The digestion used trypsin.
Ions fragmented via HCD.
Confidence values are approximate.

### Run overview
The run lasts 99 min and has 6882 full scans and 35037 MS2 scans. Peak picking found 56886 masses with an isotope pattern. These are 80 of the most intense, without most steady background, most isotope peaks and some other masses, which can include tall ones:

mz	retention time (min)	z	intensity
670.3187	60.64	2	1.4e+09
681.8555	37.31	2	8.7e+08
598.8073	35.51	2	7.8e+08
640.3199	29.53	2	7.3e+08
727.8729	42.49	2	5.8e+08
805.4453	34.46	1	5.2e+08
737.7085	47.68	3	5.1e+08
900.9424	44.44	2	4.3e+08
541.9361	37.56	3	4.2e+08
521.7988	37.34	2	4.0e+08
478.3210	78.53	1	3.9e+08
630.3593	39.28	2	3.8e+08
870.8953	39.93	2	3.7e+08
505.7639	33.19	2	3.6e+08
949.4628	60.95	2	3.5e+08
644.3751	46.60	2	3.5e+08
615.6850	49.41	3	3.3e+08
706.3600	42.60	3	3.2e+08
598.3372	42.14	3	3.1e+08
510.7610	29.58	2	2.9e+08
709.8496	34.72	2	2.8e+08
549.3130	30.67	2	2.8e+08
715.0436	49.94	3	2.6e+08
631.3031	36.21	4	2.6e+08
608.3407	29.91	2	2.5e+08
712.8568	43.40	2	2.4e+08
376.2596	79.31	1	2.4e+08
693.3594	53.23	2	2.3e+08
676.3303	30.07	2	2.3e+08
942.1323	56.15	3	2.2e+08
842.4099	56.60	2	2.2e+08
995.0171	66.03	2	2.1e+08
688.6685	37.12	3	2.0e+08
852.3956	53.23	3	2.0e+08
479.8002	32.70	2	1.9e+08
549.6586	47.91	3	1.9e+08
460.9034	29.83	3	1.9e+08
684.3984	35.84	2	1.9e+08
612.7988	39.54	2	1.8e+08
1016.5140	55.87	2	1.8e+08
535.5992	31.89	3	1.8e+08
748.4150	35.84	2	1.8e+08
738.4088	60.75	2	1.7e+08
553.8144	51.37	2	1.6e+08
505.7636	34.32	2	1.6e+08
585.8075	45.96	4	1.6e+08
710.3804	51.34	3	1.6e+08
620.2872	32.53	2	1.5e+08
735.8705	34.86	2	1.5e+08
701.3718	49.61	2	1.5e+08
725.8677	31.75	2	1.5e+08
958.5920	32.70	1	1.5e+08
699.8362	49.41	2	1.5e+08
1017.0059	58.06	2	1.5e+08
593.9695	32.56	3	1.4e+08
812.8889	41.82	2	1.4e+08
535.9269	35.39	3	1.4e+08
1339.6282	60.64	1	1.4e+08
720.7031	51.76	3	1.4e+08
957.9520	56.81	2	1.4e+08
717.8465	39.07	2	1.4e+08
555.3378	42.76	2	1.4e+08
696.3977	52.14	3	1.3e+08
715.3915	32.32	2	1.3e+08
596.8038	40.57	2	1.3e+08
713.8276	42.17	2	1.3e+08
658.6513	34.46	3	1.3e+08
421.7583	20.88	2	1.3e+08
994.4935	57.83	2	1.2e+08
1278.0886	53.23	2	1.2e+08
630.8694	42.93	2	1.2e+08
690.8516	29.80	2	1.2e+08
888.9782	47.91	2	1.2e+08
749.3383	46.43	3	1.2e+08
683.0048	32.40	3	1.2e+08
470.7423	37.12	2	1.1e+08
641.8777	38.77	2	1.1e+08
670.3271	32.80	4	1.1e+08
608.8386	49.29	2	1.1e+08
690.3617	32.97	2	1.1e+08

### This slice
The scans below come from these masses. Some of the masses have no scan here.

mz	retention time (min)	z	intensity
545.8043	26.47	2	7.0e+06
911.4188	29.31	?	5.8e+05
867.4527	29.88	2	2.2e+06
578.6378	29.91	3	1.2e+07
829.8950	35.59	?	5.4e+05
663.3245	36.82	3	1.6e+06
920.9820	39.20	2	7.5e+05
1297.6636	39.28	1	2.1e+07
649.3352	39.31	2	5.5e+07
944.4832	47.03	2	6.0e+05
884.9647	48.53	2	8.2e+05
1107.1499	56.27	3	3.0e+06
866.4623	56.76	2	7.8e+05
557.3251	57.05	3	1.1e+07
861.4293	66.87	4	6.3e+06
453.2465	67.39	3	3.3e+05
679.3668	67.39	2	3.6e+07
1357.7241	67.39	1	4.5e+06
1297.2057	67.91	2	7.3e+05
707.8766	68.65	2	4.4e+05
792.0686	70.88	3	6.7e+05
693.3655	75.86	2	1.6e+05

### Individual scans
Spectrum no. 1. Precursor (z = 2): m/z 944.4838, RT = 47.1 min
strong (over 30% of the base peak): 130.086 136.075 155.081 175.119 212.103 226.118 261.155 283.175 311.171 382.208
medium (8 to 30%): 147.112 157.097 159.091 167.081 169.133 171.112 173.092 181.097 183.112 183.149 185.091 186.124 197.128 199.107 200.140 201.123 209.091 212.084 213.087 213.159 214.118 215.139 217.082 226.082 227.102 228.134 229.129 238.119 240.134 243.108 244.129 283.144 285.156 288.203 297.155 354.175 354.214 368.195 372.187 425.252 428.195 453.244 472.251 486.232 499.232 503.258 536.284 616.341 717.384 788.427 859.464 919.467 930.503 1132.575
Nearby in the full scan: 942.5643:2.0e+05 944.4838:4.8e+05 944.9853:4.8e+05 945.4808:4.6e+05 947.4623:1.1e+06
Top hit: TTPGGVAATMAAAATLNQNK
Posterior probability: 0.90
Labelled peaks:
- y1-NH3, 130.09
- y1, 147.11
- b2-H2O, 185.09
- int PGG, 212.10
- int GGV, 214.12
- int GVA, 228.13
- y2-NH3, 244.13
- y2, 261.16
- int GGVA, 285.16
- int PGGV, 311.17
- y3-NH3, 372.19
- int PGGVA, 382.21
- int PGGVAA, 453.24
- y4-NH3, 486.23
- y4, 503.26
- y5, 616.34
- y6, 717.38
- y7, 788.43
- y8, 859.46
- y9, 930.50
- y11, 1132.58

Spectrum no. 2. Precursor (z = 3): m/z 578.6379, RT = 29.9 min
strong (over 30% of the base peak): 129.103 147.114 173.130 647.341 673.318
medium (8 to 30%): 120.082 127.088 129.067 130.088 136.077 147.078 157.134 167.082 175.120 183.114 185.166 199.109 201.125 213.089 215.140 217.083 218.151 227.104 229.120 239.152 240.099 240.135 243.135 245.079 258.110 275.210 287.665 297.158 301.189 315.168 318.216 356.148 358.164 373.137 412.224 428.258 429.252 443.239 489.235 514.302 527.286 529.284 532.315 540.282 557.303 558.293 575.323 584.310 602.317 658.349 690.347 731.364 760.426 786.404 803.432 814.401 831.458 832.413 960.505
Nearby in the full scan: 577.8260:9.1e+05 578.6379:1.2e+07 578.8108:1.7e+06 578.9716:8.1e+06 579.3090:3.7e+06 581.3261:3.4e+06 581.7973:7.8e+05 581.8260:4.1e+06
Top hit: SSKGELETVLDEQK(+43.01)K
Posterior probability: 0.90
Labelled peaks:
- y1-H2O, 129.10
- y1-NH3, 130.09
- a2, 147.08
- y1, 147.11
- int KGE-H2O, 297.16
- y2-NH3, 301.19
- int KGE, 315.17
- y2, 318.22
- int LDE, 358.16
- int DEQ, 373.14
- y3-NH3, 429.25
- y7-NH3++, 443.24
- b5, 489.24
- y4-NH3, 558.29
- y4, 575.32
- b6-H2O, 584.31
- b6, 602.32
- y5-NH3, 673.32
- y5, 690.35
- b7, 731.36
- y6-NH3, 786.40
- y6, 803.43
- b8-H2O, 814.40
- b8, 832.41

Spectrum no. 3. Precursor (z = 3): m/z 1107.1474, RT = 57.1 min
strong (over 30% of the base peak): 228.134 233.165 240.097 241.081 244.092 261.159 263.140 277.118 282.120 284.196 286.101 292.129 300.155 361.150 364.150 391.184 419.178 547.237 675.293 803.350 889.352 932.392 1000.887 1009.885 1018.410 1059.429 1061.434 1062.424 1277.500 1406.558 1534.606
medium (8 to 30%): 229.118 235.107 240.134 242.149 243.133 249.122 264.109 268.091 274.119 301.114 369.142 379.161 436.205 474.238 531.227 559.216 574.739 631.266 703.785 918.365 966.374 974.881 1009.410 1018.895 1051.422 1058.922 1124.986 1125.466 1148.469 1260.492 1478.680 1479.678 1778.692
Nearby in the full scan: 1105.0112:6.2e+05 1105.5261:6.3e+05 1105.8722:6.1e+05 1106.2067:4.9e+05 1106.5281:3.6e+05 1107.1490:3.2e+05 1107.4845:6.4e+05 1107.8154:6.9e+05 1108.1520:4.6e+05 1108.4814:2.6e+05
Top hit: SGHHQQQEESEEQNEGNSVLSGFSSEFLAQ
Posterior probability: 0.90
Labelled peaks:
- int FL-CO, 233.17
- int FS, 235.11
- int NE, 244.09
- int EF-CO, 249.12
- int FL, 261.16
- b3-H2O, 264.11
- b5++, 274.12
- int EF, 277.12
- b3, 282.12
- int SGF, 292.13
- int NEG, 301.11
- int SEF, 364.15
- int SGFS, 379.16
- a4, 391.18
- b4, 419.18
- b9++, 531.23
- b5, 547.24
- b10++, 574.74
- b6, 675.29
- b12++, 703.79
- b7, 803.35
- b15++, 889.35
- b8, 932.39
- b17-NH3++, 966.37
- b17++, 974.88
- b18-H2O++, 1009.41
- b18-NH3++, 1009.89
- b18++, 1018.41
- b19-H2O++, 1058.92
- b19-NH3++, 1059.43
- b9, 1061.43
- b10, 1148.47
- b11-NH3, 1260.49
- b11, 1277.50
- b12, 1406.56
- b13, 1534.61

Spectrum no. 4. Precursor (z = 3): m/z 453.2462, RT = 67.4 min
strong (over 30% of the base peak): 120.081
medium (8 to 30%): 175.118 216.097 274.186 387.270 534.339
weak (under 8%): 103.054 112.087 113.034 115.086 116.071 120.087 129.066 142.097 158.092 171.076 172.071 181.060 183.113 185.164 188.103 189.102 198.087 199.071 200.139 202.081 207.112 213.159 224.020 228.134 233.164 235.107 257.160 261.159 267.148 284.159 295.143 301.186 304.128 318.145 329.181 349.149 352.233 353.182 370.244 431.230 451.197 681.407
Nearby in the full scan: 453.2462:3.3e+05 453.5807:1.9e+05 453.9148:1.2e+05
Top hit: TNIFSNFFLVR
Posterior probability: 0.99
Labelled peaks:
- Imm-R-NH3, 112.09
- Imm-F, 120.08
- y1-NH3, 158.09
- y1, 175.12
- int LV-CO, 185.16
- a2, 188.10
- b2-H2O, 198.09
- b2-NH3, 199.07
- int NI-CO, 200.14
- int SN, 202.08
- int FS-CO, 207.11
- int LV, 213.16
- b2, 216.10
- int NI, 228.13
- int IF-CO, 233.16
- int FS, 235.11
- y2-NH3, 257.16
- int IF, 261.16
- int FF-CO, 267.15
- y2, 274.19
- int FF, 295.14
- a3, 301.19
- b3, 329.18
- int FSN, 349.15
- y3-NH3, 370.24
- y3, 387.27
- y4, 534.34
- y5, 681.41

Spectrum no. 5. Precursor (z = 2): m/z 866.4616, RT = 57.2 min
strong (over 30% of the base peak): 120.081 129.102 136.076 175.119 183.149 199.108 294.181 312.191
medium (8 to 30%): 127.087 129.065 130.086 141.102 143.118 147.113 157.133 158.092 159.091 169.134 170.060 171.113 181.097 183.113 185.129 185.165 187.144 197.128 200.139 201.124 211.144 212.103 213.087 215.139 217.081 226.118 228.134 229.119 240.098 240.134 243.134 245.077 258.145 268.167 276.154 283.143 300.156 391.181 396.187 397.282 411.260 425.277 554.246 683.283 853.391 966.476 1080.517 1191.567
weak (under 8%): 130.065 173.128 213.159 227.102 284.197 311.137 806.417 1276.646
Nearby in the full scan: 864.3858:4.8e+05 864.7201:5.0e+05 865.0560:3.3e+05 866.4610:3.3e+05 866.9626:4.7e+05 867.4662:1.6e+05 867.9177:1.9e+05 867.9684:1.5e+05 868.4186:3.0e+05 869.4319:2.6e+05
Top hit: LPTIVQNLGLEYDEK
Posterior probability: 0.99
Labelled peaks:
- y1-H2O, 129.10
- y1-NH3, 130.09
- Imm-Y, 136.08
- y1, 147.11
- a2, 183.15
- b2, 211.14
- y2-H2O, 258.15
- y2, 276.15
- a3, 284.20
- b3-H2O, 294.18
- int GLE, 300.16
- b3, 312.19
- y3, 391.18
- a4, 397.28
- int PTIV, 411.26
- b4, 425.28
- y4, 554.25
- y5, 683.28
- y7, 853.39
- y8, 966.48
- y9, 1080.52
- y10-NH3, 1191.57

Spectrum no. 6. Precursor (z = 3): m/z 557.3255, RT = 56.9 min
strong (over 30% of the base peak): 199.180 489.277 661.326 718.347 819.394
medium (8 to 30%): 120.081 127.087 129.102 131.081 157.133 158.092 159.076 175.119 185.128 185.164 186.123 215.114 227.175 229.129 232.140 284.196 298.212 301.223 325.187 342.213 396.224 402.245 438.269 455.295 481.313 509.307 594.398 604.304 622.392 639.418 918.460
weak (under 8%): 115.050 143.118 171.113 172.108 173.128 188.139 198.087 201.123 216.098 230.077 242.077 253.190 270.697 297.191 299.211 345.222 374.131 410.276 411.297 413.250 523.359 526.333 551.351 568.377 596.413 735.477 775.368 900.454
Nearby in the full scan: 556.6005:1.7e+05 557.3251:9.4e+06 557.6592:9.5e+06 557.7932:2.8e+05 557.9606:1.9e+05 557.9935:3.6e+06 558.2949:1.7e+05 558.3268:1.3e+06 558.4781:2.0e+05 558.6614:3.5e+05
Top hit: LLGK(+43.01)IALVTGGDSGIGR
Posterior probability: 0.45
Also possible: LIGK(+43.01)IALVTGGDSGIGR (confidence 0.45)
I/L variants: identical fragment masses.
Labelled peaks, taking the likeliest candidate:
- int GG, 115.05
- int TG-CO, 131.08
- int LG-CO, 143.12
- int IA-CO, 157.13
- y1-NH3, 158.09
- int TG, 159.08
- int LG, 171.11
- int VT-CO, 173.13
- y1, 175.12
- int IA, 185.13
- int TGG-H2O, 198.09
- a2, 199.18
- int VT, 201.12
- y2-NH3, 215.11
- int TGG, 216.10
- b2, 227.18
- int GK(+43.01), 229.13
- int GGD, 230.08
- y2, 232.14
- b3, 284.20
- int IAL, 298.21
- int LGK(+43.01), 342.21
- y3, 345.22
- y4, 402.25
- int GK(+43.01)IA, 413.25
- b4-NH3, 438.27
- b4, 455.30
- y5, 489.28
- b5-NH3, 551.35
- b5, 568.38
- y6, 604.30
- b6-NH3, 622.39
- b6, 639.42
- y7, 661.33
- y8, 718.35
- b7-NH3, 735.48
- y9, 819.39
- y10-H2O, 900.45
- y10, 918.46

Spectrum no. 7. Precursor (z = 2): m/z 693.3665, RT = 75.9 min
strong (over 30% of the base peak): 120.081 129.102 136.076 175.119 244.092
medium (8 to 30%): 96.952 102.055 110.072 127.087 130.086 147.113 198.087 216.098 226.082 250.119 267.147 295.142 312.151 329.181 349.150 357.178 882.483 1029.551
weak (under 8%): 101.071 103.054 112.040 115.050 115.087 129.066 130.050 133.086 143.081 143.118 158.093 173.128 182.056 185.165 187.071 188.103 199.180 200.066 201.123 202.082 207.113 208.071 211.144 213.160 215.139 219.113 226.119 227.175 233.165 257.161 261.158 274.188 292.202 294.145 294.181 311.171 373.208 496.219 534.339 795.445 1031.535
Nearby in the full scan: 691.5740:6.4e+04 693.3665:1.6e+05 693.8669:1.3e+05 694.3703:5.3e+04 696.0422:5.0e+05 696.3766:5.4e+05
Against scan 4, this peptide measures about 28.00 Da heavier. The peaks in common include that scan's y1, y2 and y4. Moved by the same mass: scan 4's b2 to 244.09, b3 to 357.18.
Top hit: (+27.99)-TNIFSNFFLVR
Posterior probability: 0.85
Labelled peaks:
- a1, 102.06
- Imm-F, 120.08
- b1, 130.05
- y1-NH3, 158.09
- y1, 175.12
- int LV-CO, 185.17
- int SN, 202.08
- int LV, 213.16
- a2, 216.10
- b2-H2O, 226.08
- int IF-CO, 233.17
- b2, 244.09
- y2-NH3, 257.16
- int IF, 261.16
- int FF-CO, 267.15
- y2, 274.19
- int FF, 295.14
- a3, 329.18
- int FSN, 349.15
- b3, 357.18
- int FSNF, 496.22
- y4, 534.34
- y6, 795.45
- y7, 882.48
- y8, 1029.55

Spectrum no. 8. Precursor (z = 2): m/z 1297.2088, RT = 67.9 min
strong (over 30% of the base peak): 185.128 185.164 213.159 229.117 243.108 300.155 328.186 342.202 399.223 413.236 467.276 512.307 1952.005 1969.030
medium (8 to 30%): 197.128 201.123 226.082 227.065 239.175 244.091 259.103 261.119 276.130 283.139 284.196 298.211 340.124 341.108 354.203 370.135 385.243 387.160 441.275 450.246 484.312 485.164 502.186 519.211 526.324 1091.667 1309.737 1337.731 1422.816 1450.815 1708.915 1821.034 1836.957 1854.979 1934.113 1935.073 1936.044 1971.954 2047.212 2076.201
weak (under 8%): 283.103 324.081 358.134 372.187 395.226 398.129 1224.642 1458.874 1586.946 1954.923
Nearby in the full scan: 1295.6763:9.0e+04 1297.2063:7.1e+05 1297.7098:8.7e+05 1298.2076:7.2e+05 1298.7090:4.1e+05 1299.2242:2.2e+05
Top hit: VLDLAIPVNRPGQIQSFLLSGNQN
Posterior probability: 0.45
Also possible: VLDLAIPVNRPGQLQSFLLSGNQN (confidence 0.45)
I/L variants: identical fragment masses.
Labelled peaks, taking the likeliest candidate:
- a2, 185.16
- b2, 213.16
- y2-H2O, 243.11
- y2-NH3, 244.09
- int SGN, 259.10
- y2, 261.12
- int PGQ, 283.14
- int LAI, 298.21
- int DLA, 300.16
- b3, 328.19
- int LDL, 342.20
- y3-NH3, 358.13
- int LSGN, 372.19
- int SGNQ, 387.16
- int LDLA, 413.24
- b4, 441.28
- a5, 484.31
- y5-NH3, 502.19
- b5, 512.31
- y5, 519.21
- b10, 1091.67
- y18-NH3, 1952.01
- y18, 1969.03

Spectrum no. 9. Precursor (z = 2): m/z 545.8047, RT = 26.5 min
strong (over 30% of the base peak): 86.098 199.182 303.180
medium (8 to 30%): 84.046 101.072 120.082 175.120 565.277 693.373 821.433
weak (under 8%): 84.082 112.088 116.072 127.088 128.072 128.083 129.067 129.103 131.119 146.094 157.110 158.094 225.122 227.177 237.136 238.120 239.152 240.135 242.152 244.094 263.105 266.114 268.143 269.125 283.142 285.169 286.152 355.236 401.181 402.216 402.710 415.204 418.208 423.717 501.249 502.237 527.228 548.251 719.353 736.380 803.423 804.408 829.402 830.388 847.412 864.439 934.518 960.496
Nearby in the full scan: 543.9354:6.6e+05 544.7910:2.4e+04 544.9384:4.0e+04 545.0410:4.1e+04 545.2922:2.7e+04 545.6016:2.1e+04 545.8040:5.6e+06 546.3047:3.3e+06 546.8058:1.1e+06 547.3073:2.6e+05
Top hit: LLQK(+43.01)FDQR
Posterior probability: 0.75
Also possible: (+43.01)-LLQKFDQR (confidence 0.15)
Too few site-determining ions to place the modification firmly.
Labelled peaks, taking the likeliest candidate:
- Imm-Q-NH3, 84.05
- Imm-L/I, 86.10
- Imm-Q, 101.07
- Imm-R-NH3, 112.09
- Imm-F, 120.08
- y1-H2O, 157.11
- y1-NH3, 158.09
- y1, 175.12
- a2, 199.18
- b2, 227.18
- int LQ, 242.15
- int DQ, 244.09
- int FD, 263.11
- y4++, 283.14
- y2-H2O, 285.17
- y2-NH3, 286.15
- y2, 303.18
- b3, 355.24
- y3-NH3, 401.18
- y3, 418.21
- y6-H2O++, 423.72
- y4-NH3, 548.25
- y4, 565.28
- y5-NH3, 719.35
- y5, 736.38
- y6-NH3, 847.41
- y6, 864.44
- y7-NH3, 960.50

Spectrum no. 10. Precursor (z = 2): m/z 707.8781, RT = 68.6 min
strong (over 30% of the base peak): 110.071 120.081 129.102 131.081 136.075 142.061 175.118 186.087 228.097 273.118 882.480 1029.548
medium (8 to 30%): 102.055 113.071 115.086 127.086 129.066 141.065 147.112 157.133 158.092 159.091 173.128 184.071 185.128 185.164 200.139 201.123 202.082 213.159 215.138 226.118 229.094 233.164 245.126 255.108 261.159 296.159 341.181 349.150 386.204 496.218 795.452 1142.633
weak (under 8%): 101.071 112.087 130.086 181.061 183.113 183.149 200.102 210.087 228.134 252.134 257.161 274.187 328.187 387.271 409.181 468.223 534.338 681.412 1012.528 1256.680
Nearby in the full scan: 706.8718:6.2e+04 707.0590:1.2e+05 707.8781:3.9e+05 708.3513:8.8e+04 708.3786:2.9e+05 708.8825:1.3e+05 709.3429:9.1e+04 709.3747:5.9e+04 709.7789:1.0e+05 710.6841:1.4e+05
Against scan 4, the neutral mass is about 57.02 Da heavier. Shared peaks include scan 4's y1, y2, y3, y4 and y5. Shifted by that mass: scan 4's b2 to 273.12, b3 to 386.20.
Top hit: (+57.02)-TNIFSNFFLVR
Posterior probability: 0.85
Labelled peaks:
- Imm-R-NH3, 112.09
- Imm-F, 120.08
- a1, 131.08
- y1-NH3, 158.09
- y1, 175.12
- int SN-H2O, 184.07
- int LV-CO, 185.16
- int NI-CO, 200.14
- int SN, 202.08
- int LV, 213.16
- int NI, 228.13
- int IF-CO, 233.16
- a2, 245.13
- b2-H2O, 255.11
- y2-NH3, 257.16
- int IF, 261.16
- b2, 273.12
- y2, 274.19
- int FSN, 349.15
- b3, 386.20
- y3, 387.27
- int FSNF, 496.22
- y4, 534.34
- y5, 681.41
- y6, 795.45
- y7, 882.48
- y8-NH3, 1012.53
- y8, 1029.55
- y9, 1142.63
- y10, 1256.68

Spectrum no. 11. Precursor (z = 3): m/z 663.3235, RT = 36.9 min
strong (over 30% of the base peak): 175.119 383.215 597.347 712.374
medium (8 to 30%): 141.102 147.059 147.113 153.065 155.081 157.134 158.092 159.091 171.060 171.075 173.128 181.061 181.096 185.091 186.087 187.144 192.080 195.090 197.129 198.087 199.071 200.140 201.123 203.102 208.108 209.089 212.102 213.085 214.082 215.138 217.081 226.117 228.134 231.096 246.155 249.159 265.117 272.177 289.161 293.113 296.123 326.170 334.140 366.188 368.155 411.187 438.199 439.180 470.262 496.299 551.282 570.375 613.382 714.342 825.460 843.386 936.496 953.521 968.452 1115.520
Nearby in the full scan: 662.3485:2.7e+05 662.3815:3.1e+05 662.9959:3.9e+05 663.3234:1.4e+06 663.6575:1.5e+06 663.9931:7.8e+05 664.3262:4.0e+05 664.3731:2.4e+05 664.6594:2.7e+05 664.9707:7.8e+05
Top hit: unknown

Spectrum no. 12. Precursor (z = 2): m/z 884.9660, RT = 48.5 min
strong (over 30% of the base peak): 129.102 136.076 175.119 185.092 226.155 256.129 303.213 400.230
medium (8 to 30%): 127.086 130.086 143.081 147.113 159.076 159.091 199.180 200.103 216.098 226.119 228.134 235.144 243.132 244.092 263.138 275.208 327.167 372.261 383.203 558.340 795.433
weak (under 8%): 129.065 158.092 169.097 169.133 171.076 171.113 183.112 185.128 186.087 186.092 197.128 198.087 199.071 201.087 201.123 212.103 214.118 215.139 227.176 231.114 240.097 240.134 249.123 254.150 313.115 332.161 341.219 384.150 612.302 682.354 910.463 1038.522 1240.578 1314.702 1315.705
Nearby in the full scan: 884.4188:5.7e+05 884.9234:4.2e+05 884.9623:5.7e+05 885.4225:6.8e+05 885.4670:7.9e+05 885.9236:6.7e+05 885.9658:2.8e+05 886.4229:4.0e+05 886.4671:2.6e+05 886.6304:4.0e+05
Top hit: (+42.01)-AAAAQSNAELLEWPKK
Posterior probability: 0.99
Labelled peaks:
- y1-H2O, 129.10
- y1-NH3, 130.09
- y1, 147.11
- Imm-W, 159.09
- b2, 185.09
- int AAA, 214.12
- a3, 228.13
- b3, 256.13
- y2, 275.21
- b4, 327.17
- y3, 372.26
- y4, 558.34
- y11, 1314.70
- y11 isotope, 1315.71

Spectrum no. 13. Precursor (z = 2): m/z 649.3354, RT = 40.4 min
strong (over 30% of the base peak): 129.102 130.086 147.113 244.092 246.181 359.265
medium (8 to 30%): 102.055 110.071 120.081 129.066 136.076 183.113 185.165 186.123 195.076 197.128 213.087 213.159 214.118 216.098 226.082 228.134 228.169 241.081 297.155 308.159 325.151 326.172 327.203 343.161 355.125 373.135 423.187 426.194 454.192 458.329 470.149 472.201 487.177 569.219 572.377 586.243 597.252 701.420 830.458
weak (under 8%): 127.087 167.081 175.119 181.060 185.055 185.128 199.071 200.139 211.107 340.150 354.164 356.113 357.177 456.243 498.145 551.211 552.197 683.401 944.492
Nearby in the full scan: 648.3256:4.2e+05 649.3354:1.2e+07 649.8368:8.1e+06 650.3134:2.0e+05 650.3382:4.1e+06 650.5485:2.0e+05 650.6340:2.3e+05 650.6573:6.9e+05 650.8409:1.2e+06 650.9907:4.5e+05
Top hit: (-17.03)-QEINEENVIVK
Posterior probability: 0.99
Labelled peaks:
- Imm-E, 102.06
- y1-H2O, 129.10
- y1-NH3, 130.09
- y1, 147.11
- a2, 213.09
- y2-H2O, 228.17
- b2, 241.08
- y2, 246.18
- int ENV-H2O, 325.15
- a3, 326.17
- int NVI, 327.20
- int ENV, 343.16
- b3, 354.16
- int NEE-H2O, 355.13
- int EIN, 357.18
- y3, 359.27
- int NEE, 373.14
- int ENVI, 456.24
- y4, 458.33
- int EENV, 472.20
- int NEEN, 487.18
- y5, 572.38
- b5, 597.25
- y6-H2O, 683.40
- y6, 701.42
- y7, 830.46
- y8, 944.49

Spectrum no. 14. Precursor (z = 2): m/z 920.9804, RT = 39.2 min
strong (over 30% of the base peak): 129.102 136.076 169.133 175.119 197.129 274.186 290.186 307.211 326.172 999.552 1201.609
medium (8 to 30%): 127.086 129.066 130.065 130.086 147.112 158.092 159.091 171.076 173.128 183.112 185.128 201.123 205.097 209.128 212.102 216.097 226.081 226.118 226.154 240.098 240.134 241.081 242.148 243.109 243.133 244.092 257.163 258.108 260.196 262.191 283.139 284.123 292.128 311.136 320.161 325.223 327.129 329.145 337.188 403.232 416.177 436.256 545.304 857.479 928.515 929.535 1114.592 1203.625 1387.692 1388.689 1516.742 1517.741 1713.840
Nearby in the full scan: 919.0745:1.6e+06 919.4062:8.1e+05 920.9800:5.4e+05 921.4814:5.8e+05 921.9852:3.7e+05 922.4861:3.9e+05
Top hit: KPVEWSDAAAIQAAEVR
Posterior probability: 0.99
Labelled peaks:
- y1-NH3, 158.09
- Imm-W, 159.09
- y1, 175.12
- b2-NH3, 209.13
- b2, 226.15
- y2-NH3, 257.16
- int DAA, 258.11
- y2, 274.19
- b3-H2O, 307.21
- b3, 325.22
- int PVE, 326.17
- int DAAA, 329.15
- y3, 403.23
- b4-H2O, 436.26
- y5, 545.30
- y8, 857.48
- y9, 928.52
- y10, 999.55
- y11, 1114.59
- y12, 1201.61
- y13, 1387.69
- y13 isotope, 1388.69
- y14, 1516.74
- y14 isotope, 1517.74

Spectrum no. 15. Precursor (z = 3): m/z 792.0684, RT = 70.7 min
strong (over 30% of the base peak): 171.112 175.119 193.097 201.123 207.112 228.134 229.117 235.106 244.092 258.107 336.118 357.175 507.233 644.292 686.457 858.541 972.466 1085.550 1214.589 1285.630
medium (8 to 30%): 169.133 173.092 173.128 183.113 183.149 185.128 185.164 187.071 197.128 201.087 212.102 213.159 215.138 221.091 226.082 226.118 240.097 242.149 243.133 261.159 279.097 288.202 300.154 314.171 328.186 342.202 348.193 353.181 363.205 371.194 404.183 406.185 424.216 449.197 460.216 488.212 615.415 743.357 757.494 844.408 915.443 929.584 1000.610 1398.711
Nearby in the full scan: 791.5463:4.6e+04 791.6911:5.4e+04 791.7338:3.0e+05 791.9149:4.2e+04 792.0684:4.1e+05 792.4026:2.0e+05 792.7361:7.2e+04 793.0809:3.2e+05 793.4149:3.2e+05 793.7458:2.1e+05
Top hit: GIGYDIVEELAELGATVHTC(+57.02)AR
Posterior probability: 0.90
Labelled peaks:
- b2, 171.11
- y1, 175.12
- b3, 228.13
- int LGA, 242.15
- int ELG, 300.15
- int ELA, 314.17
- int DIV, 328.19
- int GYD, 336.12
- int IVE, 342.20
- int AELG, 371.19
- y3, 406.19
- b5-H2O, 488.21
- y4, 507.23
- y5, 644.29
- y6, 743.36
- y7, 844.41
- y8, 915.44
- y9, 972.47
- y10, 1085.55
- y11, 1214.59
- y12, 1285.63
- y13, 1398.71

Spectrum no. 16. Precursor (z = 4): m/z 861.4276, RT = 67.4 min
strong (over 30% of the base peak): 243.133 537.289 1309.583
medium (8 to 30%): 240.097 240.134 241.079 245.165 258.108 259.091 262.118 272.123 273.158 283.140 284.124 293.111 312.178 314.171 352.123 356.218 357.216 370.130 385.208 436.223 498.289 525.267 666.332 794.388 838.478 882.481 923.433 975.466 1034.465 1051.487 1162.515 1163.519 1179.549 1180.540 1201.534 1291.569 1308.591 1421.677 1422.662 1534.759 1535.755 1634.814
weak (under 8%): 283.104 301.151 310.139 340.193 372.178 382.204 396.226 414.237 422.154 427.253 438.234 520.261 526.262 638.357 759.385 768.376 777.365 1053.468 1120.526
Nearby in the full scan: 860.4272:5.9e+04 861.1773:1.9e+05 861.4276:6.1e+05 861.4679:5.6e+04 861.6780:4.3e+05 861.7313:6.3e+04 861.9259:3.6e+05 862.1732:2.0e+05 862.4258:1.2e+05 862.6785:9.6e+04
Top hit: no reliable match

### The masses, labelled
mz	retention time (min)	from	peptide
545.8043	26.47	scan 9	LLQK(+43.01)FDQR (site uncertain)
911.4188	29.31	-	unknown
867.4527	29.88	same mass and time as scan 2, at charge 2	SSKGELETVLDEQK(+43.01)K
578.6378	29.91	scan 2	SSKGELETVLDEQK(+43.01)K
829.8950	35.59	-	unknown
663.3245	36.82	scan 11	unknown
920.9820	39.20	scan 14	KPVEWSDAAAIQAAEVR
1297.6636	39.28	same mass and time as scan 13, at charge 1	(-17.03)-QEINEENVIVK
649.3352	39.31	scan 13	(-17.03)-QEINEENVIVK
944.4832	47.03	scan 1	TTPGGVAATMAAAATLNQNK
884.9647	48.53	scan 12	(+42.01)-AAAAQSNAELLEWPKK
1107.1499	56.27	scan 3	SGHHQQQEESEEQNEGNSVLSGFSSEFLAQ
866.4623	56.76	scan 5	LPTIVQNLGLEYDEK
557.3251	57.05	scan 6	LLGK(+43.01)IALVTGGDSGIGR (I or L uncertain)
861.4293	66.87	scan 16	unknown
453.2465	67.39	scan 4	TNIFSNFFLVR
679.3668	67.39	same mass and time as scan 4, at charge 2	TNIFSNFFLVR
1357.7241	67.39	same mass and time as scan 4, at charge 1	TNIFSNFFLVR
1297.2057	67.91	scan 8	VLDLAIPVNRPGQIQSFLLSGNQN (I or L uncertain)
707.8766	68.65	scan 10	(+57.02)-TNIFSNFFLVR
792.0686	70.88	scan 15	GIGYDIVEELAELGATVHTC(+57.02)AR
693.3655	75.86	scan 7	(+27.99)-TNIFSNFFLVR